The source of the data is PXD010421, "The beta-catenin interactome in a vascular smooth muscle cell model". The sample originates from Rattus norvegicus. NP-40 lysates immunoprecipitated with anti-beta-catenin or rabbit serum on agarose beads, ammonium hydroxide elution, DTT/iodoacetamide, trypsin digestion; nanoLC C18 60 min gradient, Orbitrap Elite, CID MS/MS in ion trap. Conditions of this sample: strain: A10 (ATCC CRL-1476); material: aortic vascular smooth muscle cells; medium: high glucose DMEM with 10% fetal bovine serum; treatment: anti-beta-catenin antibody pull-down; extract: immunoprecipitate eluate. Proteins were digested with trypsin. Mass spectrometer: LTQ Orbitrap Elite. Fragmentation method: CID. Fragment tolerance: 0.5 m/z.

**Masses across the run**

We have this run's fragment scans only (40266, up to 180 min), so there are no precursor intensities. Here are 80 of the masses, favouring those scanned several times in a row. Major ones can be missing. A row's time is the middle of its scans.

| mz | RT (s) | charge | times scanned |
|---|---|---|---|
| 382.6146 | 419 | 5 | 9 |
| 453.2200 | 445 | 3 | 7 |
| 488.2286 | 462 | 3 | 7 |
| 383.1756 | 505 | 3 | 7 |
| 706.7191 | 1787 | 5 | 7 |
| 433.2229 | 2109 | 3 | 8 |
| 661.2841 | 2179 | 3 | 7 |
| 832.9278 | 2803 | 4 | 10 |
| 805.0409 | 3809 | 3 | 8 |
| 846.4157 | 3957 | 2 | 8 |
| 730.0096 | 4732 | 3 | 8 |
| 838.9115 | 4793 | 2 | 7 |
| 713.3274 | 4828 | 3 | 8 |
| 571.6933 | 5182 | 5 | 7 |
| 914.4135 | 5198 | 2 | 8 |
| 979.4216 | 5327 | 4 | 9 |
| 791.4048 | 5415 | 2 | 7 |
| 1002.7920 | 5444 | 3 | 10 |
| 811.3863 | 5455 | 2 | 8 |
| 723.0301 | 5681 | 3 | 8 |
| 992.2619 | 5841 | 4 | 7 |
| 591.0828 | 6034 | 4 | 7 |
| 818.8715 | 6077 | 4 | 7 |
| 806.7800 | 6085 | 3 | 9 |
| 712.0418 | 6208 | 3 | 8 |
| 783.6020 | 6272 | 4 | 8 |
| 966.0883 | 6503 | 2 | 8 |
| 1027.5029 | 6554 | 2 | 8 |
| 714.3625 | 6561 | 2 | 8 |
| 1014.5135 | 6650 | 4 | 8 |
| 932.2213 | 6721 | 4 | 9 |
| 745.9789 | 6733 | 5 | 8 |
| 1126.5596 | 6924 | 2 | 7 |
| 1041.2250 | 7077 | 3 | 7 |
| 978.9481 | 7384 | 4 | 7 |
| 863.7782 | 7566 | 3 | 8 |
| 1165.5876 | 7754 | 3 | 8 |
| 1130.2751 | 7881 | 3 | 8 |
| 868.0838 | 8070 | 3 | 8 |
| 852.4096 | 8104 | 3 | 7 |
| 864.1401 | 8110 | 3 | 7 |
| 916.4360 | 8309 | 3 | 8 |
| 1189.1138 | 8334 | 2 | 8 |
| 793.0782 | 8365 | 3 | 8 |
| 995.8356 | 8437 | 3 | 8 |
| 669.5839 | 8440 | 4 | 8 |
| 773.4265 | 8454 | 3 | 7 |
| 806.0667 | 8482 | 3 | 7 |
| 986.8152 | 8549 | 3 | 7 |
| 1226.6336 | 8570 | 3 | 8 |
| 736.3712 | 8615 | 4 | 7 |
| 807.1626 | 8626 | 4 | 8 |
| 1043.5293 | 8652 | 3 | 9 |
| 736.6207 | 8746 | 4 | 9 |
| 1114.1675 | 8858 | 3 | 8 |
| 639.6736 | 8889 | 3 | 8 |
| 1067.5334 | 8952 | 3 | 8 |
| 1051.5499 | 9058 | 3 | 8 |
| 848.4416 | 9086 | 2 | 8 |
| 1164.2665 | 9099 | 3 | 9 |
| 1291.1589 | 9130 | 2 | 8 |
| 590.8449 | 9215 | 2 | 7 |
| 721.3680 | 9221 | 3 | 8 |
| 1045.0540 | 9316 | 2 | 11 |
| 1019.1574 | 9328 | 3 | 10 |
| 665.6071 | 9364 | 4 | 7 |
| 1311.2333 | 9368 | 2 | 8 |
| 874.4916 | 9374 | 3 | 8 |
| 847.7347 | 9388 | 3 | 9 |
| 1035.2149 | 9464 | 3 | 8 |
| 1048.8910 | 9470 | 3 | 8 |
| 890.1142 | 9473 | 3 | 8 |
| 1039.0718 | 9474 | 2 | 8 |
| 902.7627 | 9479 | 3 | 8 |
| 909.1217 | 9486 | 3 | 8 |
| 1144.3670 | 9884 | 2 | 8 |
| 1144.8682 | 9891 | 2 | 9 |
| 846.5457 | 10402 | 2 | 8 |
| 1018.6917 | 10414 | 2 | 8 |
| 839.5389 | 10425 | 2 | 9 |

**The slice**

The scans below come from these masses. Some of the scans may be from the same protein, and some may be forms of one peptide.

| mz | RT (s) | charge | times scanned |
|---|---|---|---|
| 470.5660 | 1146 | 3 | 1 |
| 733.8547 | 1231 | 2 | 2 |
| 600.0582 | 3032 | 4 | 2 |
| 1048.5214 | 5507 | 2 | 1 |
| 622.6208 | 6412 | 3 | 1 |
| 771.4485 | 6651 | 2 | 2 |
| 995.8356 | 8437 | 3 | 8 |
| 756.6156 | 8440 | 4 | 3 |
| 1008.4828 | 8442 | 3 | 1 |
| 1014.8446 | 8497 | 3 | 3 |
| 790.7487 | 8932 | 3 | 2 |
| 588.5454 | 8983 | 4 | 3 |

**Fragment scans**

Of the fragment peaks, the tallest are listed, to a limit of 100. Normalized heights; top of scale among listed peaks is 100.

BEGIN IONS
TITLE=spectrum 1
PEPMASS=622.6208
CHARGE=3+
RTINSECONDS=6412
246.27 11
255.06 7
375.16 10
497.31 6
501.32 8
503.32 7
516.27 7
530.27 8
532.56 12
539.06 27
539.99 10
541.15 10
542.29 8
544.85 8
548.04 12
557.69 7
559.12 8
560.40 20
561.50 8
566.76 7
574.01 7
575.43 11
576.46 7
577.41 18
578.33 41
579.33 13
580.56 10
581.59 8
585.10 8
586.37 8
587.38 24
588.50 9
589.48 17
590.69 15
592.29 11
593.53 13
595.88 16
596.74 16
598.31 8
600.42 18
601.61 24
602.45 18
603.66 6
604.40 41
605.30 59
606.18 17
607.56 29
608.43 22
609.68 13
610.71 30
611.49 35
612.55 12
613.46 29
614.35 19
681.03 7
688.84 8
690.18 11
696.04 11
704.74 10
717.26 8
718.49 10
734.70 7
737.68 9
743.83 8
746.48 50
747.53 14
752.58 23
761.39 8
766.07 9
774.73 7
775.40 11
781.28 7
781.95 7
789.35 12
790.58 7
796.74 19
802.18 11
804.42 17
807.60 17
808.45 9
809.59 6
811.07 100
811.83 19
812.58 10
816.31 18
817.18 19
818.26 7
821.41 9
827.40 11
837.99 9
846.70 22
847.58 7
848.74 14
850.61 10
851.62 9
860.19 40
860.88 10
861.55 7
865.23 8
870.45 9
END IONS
Sequences that fit:
#1 FSQLAEAYEVLSDEVK and a calcium ion in place of two protons (+37.947 Da), position not fixed by the fragments, probability 40%
Source protein: DnaJ homolog subfamily A member 3, mitochondrial (Dnaja3, A6K4R9), if the peptide is right
Peak labels:
246.27 → y2+
375.16 → y3+
577.41 → y5+
789.35 → y7+
595.88 → y10++
696.04 → y12++
752.58 → y13++
688.84 → b12++
746.48 → b13++
811.07 → b14++
860.19 → y15++ or b15++

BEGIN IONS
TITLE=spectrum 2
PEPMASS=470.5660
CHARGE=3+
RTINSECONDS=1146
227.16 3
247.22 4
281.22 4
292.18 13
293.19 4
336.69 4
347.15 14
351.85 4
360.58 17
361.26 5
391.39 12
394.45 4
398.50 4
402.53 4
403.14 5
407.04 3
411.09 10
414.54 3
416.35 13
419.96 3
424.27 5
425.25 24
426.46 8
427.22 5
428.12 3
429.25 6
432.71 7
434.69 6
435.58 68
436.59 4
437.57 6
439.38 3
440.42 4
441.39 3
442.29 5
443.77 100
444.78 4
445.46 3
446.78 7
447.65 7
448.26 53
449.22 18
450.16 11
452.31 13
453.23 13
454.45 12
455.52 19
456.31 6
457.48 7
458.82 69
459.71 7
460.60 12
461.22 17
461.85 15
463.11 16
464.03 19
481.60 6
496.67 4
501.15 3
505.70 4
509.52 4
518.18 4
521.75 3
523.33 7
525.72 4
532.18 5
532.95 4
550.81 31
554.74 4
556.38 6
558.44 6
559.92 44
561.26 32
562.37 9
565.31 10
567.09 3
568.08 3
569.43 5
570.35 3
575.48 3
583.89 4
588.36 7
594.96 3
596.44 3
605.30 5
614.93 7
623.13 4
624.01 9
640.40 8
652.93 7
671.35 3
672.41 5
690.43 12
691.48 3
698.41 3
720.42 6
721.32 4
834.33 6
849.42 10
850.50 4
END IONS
Sequences that fit:
#1 YKPESDELTAEK, probability 99%
Source protein: Protein disulfide-isomerase (P4hb, P04785)
Peak labels:
347.15 → y3+
448.26 → y4+
561.26 → y5+
690.43 → y6+
559.92 → y10++
624.01 → y11++
292.18 → b2+
518.18 → b4+
605.30 → b5+
720.42 → b6+
360.58 → b6++
849.42 → b7+
425.25 → b7++
550.81 → y10-H2O++
416.35 → b7-H2O++ or y11+++
449.22 → y4+ 13C
562.37 → y5+ 13C
691.48 → y6+ 13C
850.50 → b7+ 13C

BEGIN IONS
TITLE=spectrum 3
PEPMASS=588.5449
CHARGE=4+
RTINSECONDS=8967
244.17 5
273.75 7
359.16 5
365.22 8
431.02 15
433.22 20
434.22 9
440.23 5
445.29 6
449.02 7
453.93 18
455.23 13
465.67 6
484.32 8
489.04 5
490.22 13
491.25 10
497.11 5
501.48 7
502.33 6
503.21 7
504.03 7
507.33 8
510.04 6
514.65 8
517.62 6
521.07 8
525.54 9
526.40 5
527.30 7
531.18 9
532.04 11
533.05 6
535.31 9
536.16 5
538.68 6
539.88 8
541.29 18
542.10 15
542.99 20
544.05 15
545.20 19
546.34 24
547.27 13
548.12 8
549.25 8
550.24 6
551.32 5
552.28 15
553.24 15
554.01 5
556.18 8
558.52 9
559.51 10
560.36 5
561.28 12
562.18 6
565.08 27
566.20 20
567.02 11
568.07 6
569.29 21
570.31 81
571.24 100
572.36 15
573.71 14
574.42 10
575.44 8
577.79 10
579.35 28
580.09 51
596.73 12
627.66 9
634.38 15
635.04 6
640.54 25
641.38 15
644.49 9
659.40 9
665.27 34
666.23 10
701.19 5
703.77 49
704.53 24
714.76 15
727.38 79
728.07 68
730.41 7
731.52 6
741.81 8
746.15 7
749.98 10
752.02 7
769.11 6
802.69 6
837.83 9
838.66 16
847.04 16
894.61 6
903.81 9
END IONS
Sequences that fit: no peptide assigned

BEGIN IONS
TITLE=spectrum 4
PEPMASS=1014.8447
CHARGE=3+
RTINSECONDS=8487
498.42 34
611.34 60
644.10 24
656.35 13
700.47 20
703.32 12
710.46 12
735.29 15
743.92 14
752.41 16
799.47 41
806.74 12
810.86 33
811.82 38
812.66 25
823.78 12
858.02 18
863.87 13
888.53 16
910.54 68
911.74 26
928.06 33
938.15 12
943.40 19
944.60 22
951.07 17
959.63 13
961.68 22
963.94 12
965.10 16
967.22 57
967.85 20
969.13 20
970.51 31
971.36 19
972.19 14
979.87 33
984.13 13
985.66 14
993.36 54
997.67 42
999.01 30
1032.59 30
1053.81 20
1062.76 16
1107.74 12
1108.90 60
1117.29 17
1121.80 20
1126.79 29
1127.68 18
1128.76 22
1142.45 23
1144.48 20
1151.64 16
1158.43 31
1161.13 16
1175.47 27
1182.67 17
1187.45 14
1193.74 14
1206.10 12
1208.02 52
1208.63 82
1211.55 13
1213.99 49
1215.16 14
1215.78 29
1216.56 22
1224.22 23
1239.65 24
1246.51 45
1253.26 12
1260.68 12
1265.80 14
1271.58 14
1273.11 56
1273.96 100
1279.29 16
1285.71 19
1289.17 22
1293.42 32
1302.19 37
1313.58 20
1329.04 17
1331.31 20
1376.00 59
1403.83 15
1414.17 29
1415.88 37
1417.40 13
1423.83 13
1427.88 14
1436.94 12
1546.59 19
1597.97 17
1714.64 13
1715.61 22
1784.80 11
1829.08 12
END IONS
Sequences that fit:
#1 (cam)-TGPAATTLSDTAAAESLVDSSEVTVIGFFK, probability 75%
Source protein: Protein disulfide-isomerase (P4hb, P04785), if the peptide is right
Peak labels:
498.42 → y4+
611.34 → y5+
710.46 → y6+
811.82 → y7+
910.54 → y8+
1126.79 → y10+
1213.99 → y11+
1427.88 → y13+
985.66 → y19++
1193.74 → y23++
1215.78 → b13+
1415.88 → b15+
858.02 → b18++
1273.11 → b26++
1597.97 → b17-H2O+
799.47 → b17-H2O++
1158.43 → b24-H2O++
1208.02 → b25-H2O++
812.66 → y7+ 13C
911.74 → y8+ 13C
1127.68 → y10+ 13C
1215.16 → y11+ 13C

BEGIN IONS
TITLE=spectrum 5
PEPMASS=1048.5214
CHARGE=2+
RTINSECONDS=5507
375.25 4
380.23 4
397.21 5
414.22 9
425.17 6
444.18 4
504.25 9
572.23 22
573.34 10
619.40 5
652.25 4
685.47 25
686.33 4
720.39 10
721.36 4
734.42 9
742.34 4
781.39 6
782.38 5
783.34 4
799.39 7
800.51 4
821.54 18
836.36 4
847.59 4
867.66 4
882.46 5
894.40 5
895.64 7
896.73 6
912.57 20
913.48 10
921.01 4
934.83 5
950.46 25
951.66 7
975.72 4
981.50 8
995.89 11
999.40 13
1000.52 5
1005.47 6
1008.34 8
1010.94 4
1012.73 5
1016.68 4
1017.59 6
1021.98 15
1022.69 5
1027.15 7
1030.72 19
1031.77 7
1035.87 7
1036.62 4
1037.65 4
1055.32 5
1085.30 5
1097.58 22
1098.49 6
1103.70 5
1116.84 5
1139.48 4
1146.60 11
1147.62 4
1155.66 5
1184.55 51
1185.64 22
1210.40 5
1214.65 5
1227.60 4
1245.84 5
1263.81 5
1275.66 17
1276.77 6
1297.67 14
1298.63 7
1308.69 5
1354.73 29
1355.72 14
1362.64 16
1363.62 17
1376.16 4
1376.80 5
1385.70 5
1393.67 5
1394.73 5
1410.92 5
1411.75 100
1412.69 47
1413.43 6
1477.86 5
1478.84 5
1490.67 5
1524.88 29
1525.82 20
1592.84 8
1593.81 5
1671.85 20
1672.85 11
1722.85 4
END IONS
Sequences that fit: not identified

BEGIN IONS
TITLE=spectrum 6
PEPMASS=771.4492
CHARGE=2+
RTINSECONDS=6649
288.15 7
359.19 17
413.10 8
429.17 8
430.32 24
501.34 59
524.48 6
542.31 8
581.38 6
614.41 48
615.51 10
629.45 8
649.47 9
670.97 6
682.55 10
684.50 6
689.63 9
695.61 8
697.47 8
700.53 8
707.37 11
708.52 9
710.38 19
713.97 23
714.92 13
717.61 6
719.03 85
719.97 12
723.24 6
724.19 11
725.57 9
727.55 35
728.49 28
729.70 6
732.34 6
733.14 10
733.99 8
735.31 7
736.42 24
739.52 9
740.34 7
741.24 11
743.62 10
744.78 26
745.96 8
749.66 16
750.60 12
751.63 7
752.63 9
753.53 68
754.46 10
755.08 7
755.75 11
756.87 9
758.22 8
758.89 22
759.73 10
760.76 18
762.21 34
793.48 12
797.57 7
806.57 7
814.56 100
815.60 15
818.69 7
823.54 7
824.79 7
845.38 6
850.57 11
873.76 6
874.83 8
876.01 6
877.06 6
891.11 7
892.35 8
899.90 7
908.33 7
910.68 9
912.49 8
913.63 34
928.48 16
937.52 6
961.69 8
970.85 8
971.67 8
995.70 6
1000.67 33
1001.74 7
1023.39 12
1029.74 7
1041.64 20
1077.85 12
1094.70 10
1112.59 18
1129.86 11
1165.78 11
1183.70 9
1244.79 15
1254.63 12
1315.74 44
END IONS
Sequences that fit:
#1 LIADESVSLLAAALR, probability 99%
Source protein: Monofunctional C1-tetrahydrofolate synthase, mitochondrial (Mthfd1l, B2GUZ3)
Peak labels:
288.15 → y2+
359.19 → y3+
430.32 → y4+
501.34 → y5+
614.41 → y6+
727.55 → y7+
814.56 → y8+
913.63 → y9+
1000.67 → y10+
1244.79 → y12+
1315.74 → y13+
542.31 → b5+
629.45 → b6+
928.48 → b9+
1041.64 → b10+
1112.59 → b11+
1183.70 → b12+
1254.63 → b13+
710.38 → b7-H2O+
1094.70 → b11-H2O+
1165.78 → b12-H2O+
762.21 → precursor-H2O++
615.51 → y6+ 13C
815.60 → y8+ 13C
1001.74 → y10+ 13C

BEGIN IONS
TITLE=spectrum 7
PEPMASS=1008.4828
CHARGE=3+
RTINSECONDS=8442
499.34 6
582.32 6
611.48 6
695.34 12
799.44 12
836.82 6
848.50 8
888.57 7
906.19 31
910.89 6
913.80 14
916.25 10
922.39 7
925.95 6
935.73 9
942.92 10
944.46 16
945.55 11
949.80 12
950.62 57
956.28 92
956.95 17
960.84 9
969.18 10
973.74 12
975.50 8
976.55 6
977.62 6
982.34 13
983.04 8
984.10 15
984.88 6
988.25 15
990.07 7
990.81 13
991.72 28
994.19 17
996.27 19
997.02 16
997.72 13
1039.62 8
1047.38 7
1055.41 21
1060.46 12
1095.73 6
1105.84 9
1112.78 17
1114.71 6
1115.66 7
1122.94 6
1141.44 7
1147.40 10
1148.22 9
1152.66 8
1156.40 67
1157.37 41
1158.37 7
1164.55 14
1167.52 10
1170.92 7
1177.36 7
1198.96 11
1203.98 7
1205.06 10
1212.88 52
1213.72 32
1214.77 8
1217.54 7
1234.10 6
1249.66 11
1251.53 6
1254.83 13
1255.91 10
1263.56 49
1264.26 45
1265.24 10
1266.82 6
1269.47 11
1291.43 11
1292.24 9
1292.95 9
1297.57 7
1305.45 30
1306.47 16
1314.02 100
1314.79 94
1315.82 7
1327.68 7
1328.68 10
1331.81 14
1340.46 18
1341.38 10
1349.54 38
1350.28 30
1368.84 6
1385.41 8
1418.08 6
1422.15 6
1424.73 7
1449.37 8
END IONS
Sequences that fit:
#1 TGPAATTLSDTAAAESLVDSSEVTVIGFFK, carrying a calcium ion in place of two protons (+37.947 Da) at an undetermined site, probability 40%
Source protein: Protein disulfide-isomerase (P4hb, P04785), if the peptide is right
Peak labels:
611.48 → y5+
1039.62 → y9+
1328.68 → y12+
969.18 → y18++
1055.41 → y20++
1112.78 → y21++
1156.40 → y22++
1212.88 → y23++
1314.02 → y25++
1349.54 → y26++
499.34 → b6+
848.50 → b18++
906.19 → b19++
949.80 → b20++
582.32 → b7-H2O+
695.34 → b8-H2O+
984.10 → b21-H2O++
1263.56 → b26++ or y24++

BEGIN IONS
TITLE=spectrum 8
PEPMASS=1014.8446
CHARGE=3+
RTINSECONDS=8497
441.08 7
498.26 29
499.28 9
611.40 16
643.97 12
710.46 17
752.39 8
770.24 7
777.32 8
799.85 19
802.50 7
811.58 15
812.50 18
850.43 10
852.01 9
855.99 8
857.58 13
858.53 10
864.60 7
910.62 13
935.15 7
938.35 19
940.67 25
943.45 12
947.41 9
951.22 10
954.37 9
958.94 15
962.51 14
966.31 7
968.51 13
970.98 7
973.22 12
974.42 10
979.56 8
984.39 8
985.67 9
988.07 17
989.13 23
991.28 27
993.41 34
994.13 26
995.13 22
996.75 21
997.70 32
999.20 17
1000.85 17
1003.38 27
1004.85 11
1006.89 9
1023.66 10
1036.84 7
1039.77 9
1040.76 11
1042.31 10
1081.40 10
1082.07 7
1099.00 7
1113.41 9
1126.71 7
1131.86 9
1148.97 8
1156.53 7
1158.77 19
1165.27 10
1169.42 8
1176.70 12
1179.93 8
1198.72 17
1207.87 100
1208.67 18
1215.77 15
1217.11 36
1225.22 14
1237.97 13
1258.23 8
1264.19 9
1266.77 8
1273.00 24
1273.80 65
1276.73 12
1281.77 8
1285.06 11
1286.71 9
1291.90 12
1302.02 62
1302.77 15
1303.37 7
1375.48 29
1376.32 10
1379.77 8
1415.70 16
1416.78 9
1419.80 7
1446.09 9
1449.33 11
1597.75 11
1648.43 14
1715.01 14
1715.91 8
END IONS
Sequences that fit:
#1 (cam)-TGPAATTLSDTAAAESLVDSSEVTVIGFFK, probability 40%
Source protein: Protein disulfide-isomerase (P4hb, P04785), if the peptide is right
Peak labels:
441.08 → y3+
498.26 → y4+
611.40 → y5+
710.46 → y6+
811.58 → y7+
910.62 → y8+
1039.77 → y9+
1126.71 → y10+
985.67 → y19++
770.24 → b8+
857.58 → b9+
1215.77 → b13+
1286.71 → b14+
1415.70 → b15+
1715.01 → b18+
958.94 → b20++
1302.02 → b27++
1375.48 → b28++
954.37 → b10-H2O+
993.41 → b21-H2O++
1207.87 → b25-H2O++
499.28 → y4+ 13C
1416.78 → b15+ 13C
1715.91 → b18+ 13C

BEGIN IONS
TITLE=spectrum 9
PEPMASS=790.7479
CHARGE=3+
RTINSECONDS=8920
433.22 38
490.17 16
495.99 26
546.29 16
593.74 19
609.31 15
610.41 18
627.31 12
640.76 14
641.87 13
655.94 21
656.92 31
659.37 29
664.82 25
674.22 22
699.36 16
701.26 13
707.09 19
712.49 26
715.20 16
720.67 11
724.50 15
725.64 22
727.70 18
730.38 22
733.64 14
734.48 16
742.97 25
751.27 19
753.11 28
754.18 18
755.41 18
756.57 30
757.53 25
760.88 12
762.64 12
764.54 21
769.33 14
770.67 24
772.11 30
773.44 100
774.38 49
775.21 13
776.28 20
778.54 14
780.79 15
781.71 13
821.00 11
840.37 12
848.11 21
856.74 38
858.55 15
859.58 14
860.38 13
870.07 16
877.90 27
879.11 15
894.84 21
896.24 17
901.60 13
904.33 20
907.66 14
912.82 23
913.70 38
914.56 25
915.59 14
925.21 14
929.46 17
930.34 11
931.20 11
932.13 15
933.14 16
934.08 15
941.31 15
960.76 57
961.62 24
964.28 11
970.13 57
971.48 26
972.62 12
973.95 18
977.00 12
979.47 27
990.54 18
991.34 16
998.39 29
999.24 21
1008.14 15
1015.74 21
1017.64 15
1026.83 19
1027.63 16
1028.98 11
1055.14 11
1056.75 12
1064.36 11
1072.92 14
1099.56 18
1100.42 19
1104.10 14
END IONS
Sequences that fit: none found

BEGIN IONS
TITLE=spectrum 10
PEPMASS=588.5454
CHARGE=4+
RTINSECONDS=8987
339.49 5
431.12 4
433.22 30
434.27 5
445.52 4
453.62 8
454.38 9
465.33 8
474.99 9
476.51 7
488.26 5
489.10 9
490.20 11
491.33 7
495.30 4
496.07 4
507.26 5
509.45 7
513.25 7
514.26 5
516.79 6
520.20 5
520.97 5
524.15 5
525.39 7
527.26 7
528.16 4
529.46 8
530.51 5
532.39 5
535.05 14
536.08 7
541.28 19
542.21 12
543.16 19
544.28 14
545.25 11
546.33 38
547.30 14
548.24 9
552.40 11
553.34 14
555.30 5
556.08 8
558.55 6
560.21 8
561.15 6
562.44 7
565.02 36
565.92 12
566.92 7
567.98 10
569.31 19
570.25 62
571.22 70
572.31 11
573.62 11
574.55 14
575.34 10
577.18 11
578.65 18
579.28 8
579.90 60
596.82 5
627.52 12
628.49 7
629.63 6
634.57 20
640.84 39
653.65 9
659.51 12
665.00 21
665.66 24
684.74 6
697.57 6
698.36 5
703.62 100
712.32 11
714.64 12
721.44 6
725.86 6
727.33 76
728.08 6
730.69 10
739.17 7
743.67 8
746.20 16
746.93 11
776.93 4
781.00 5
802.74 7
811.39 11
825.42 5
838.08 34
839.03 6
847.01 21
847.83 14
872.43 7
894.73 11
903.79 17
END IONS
Sequences that fit: unidentified

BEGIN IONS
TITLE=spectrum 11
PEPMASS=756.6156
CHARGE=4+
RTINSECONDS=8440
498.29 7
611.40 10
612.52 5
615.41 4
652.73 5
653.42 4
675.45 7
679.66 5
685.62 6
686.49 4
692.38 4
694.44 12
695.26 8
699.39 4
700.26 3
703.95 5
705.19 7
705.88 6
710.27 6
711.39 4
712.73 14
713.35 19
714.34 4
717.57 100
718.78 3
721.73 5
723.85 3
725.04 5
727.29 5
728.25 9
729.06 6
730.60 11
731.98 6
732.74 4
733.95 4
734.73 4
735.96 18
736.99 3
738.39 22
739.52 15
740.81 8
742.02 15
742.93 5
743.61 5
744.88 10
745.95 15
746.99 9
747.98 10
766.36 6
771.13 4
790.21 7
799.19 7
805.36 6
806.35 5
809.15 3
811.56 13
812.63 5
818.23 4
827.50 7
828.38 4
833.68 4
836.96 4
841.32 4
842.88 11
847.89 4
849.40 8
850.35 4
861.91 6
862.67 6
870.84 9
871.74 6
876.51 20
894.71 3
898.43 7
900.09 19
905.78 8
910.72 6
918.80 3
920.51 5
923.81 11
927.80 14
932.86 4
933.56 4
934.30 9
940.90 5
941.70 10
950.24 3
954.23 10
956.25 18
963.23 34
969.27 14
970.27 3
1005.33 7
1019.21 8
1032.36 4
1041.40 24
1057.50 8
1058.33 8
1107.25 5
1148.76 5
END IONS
Sequences that fit:
#1 TGPAATTLSDTAAAESLVDSSEVTVIGFFK + a potassium ion in place of a proton (+37.956 Da) (site open), probability 40%
Source protein: Protein disulfide-isomerase (P4hb, P04785), if the peptide is right
Peak labels:
498.29 → y4+
611.40 → y5+
811.56 → y7+
969.27 → y18++
713.35 → b8+
1057.50 → b22++
612.52 → y5+ 13C
714.34 → b8+ 13C
812.63 → y7+ 13C

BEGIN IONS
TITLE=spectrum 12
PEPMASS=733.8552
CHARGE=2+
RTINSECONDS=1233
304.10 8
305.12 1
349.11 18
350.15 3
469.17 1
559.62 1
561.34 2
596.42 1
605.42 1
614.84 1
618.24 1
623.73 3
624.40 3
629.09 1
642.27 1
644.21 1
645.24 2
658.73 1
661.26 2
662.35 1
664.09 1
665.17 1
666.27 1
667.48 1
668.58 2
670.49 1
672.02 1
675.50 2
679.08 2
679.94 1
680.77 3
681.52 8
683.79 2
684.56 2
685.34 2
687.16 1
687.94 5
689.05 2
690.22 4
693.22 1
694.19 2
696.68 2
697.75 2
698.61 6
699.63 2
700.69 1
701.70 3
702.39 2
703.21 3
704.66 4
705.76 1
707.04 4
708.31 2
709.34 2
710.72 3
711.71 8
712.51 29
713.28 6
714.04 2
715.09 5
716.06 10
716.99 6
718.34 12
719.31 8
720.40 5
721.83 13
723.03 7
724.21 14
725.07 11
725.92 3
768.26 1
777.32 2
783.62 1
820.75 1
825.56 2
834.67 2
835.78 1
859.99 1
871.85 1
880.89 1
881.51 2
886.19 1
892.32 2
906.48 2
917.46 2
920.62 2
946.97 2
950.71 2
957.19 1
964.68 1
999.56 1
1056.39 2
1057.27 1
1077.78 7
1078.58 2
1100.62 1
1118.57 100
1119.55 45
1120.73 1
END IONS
Relative to scan 2, the neutral mass is about 57.02 Da heavier. Recurring here: scan 2's y6+ and y11++. Moved by the same mass: that scan's b2+ to 349.11, b6+ to 777.32.
Sequences that fit:
#1 (cam)-YKPESDELTAEK, probability 85%
Source protein: Protein disulfide-isomerase (P4hb, P04785)
Peak labels:
690.22 → y6+
892.32 → y8+
1118.57 → y10+
623.73 → y11++
349.11 → b2+
777.32 → b6+
645.24 → b5-NH3+
350.15 → b2+ 13C
1119.55 → y10+ 13C

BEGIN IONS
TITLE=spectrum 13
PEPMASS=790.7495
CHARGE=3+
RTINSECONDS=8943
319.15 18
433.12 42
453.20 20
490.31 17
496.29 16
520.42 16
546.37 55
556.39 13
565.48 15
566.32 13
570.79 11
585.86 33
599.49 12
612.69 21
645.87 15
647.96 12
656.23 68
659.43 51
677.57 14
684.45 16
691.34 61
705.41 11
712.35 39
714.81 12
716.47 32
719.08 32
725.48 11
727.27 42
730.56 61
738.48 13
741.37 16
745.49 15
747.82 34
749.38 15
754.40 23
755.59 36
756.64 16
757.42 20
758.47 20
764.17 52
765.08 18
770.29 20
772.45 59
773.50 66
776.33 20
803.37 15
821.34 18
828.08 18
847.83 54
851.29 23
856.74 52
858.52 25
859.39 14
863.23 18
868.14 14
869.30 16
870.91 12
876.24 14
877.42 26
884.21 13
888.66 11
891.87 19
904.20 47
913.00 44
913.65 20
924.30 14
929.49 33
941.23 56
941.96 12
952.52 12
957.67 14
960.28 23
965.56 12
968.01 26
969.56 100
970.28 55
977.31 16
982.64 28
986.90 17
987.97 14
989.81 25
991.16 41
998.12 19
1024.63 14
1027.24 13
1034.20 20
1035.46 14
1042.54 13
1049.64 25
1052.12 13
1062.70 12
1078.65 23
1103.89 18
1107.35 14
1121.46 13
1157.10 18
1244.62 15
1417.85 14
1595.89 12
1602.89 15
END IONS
Sequences that fit:
#1 (cam)-DGADIHSDLFISIAQAILGGTAK, probability 50%
#2 DGADIH(cam)SDLFISIAQAILGGTAK, probability 5%
#3 D(cam)GADIHSDLFISIAQAILGGTAK, probability 5%
Source protein: DnaJ homolog subfamily A member 3, mitochondrial (Dnaja3, A6K4R9), if the peptide is right
Peak labels under the best match:
319.15 → y3+
433.12 → y5+
546.37 → y6+
659.43 → y7+
730.56 → y8+
858.52 → y9+
929.49 → y10+
1042.54 → y11+
565.48 → y12++
1035.46 → y20++
856.74 → b16++
913.00 → b17++
969.56 → b18++
998.12 → b19++
904.20 → b17-H2O++
859.39 → y9+ 13C

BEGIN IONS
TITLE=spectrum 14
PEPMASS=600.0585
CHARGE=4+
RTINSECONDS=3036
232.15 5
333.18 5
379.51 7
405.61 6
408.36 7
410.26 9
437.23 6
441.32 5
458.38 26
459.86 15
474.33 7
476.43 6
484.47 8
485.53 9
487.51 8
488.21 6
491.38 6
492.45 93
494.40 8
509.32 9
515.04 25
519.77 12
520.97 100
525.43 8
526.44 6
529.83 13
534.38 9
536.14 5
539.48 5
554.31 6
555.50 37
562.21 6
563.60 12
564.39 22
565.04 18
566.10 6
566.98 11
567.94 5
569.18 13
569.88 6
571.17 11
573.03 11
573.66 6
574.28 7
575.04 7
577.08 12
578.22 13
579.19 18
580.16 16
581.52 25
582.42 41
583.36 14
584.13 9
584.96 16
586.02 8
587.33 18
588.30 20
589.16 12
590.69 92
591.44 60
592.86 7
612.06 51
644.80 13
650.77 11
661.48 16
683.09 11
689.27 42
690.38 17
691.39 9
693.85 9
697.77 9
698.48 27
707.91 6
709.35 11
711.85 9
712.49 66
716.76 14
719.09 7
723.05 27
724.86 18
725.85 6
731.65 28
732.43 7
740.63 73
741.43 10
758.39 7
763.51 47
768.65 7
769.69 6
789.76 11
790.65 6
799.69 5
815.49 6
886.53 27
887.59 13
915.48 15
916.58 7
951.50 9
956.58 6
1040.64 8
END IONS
Sequences that fit:
#1 (cam)-FKDPNC(cam)VGTVLASRPHTLDGR, probability 70%
Source protein: DAZ-associated protein 1 (Dazap1, A0A8J8XF56), if the peptide is right
Peak labels:
232.15 → y2+
698.48 → y6+
951.50 → y8+
555.50 → y10++
612.06 → y11++
661.48 → y12++
711.85 → y13++
740.63 → y14++
689.27 → y19+++
333.18 → b2+
410.26 → b6++
459.86 → b7++
588.30 → b10++

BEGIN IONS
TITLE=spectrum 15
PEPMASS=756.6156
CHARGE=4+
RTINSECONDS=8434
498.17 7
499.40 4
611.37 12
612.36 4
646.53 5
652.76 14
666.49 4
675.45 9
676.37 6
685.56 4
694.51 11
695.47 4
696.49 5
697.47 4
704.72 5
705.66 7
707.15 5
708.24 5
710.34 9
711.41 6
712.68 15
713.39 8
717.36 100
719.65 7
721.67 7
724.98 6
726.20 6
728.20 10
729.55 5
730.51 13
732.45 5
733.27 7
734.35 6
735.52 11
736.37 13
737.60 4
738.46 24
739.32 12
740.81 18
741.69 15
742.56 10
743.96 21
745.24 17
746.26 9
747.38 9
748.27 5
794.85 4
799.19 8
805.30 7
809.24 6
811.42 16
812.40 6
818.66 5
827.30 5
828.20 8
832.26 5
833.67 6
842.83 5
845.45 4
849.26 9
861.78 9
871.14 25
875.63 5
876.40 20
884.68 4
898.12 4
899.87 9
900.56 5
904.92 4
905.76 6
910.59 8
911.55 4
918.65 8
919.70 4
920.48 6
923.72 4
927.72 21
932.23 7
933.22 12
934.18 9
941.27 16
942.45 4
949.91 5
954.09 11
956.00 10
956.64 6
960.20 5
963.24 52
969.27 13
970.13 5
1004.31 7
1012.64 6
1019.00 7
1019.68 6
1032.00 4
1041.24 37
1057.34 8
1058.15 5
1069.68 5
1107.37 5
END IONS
Sequences that fit:
#1 TGPAATTLSDTAAAESLVDSSEVTVIGFFK with a calcium ion in place of two protons (+37.947 Da) (unlocalised), probability 40%
Source protein: Protein disulfide-isomerase (P4hb, P04785), if the peptide is right
Peak labels:
498.17 → y4+
611.37 → y5+
710.34 → y6+
811.42 → y7+
910.59 → y8+
969.27 → y18++
713.39 → b8+
612.36 → y5+ 13C
711.41 → y6+ 13C
812.40 → y7+ 13C
911.55 → y8+ 13C

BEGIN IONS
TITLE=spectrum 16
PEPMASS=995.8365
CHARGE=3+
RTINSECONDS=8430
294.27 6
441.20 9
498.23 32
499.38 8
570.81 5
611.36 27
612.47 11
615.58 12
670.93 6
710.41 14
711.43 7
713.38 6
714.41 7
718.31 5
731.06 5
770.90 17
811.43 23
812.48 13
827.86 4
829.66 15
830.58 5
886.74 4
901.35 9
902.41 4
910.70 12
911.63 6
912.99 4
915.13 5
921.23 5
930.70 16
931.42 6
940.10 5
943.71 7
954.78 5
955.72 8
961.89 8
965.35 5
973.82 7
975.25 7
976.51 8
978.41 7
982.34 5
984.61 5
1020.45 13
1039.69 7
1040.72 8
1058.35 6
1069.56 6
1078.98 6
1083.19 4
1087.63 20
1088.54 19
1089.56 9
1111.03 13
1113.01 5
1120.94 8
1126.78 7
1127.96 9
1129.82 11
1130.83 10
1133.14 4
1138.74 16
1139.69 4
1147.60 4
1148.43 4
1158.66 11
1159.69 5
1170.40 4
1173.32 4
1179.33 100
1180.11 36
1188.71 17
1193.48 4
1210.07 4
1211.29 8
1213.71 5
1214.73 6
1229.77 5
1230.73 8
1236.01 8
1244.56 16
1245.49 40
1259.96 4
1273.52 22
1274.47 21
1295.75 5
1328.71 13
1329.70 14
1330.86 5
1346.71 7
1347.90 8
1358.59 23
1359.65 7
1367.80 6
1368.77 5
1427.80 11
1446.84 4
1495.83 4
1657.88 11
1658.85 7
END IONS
Sequences that fit:
#1 TGPAATTLSDTAAAESLVDSSEVTVIGFFK, probability 99%
Source protein: Protein disulfide-isomerase (P4hb, P04785)
Peak labels:
294.27 → y2+
441.20 → y3+
498.23 → y4+
611.36 → y5+
710.41 → y6+
811.43 → y7+
1039.69 → y9+
1213.71 → y11+
1328.71 → y12+
1427.80 → y13+
713.38 → b8+
1087.63 → b12+
1158.66 → b13+
1358.59 → b15+
1657.88 → b18+
829.66 → b18++
930.70 → b20++
1138.74 → b24++
1273.52 → b27++
1346.71 → b28++
976.51 → y19-H2O++
1069.56 → b12-H2O+
1078.98 → b23-H2O++
1129.82 → b24-H2O++
1179.33 → b25-H2O++
770.90 → y14++ or b17-H2O++
1244.56 → b26++ or y24++
499.38 → y4+ 13C
612.47 → y5+ 13C
711.43 → y6+ 13C
812.48 → y7+ 13C
1159.69 → b13+ 13C
1359.65 → b15+ 13C
1658.85 → b18+ 13C

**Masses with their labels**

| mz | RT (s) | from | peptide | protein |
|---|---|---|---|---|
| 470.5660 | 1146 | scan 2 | YKPESDELTAEK | P4hb |
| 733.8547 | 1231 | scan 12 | (cam)-YKPESDELTAEK | P4hb |
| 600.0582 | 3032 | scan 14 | (cam)-FKDPNC(cam)VGTVLASRPHTLDGR (uncertain) | Dazap1, if the peptide is right |
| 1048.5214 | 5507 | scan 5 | not assigned | - |
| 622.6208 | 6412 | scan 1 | FSQLAEAYEVLSDEVK plus a calcium ion in place of two protons (+37.947 Da), site not determined (only a guess) | Dnaja3, if the peptide is right |
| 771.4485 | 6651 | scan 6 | LIADESVSLLAAALR | Mthfd1l |
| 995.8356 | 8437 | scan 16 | TGPAATTLSDTAAAESLVDSSEVTVIGFFK | P4hb |
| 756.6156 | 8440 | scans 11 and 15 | TGPAATTLSDTAAAESLVDSSEVTVIGFFK, carrying a potassium ion in place of a proton (+37.956 Da) at an undetermined site (only a guess) | P4hb, if the peptide is right |
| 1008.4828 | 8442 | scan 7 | TGPAATTLSDTAAAESLVDSSEVTVIGFFK and a calcium ion in place of two protons (+37.947 Da), position not fixed by the fragments (only a guess) | P4hb, if the peptide is right |
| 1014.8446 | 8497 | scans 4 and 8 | (cam)-TGPAATTLSDTAAAESLVDSSEVTVIGFFK (uncertain) | P4hb, if the peptide is right |
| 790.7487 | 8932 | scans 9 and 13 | (cam)-DGADIHSDLFISIAQAILGGTAK (only a guess) | Dnaja3, if the peptide is right |
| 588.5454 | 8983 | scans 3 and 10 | not assigned | - |

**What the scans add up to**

- Scans 2, 12 and 16: 2 peptides of Protein disulfide-isomerase (P4hb, P04785). These scans cover residues 135-164 and 329-340 of its 509 residues. Scans 4, 7, 8, 11 and 15 may belong here too.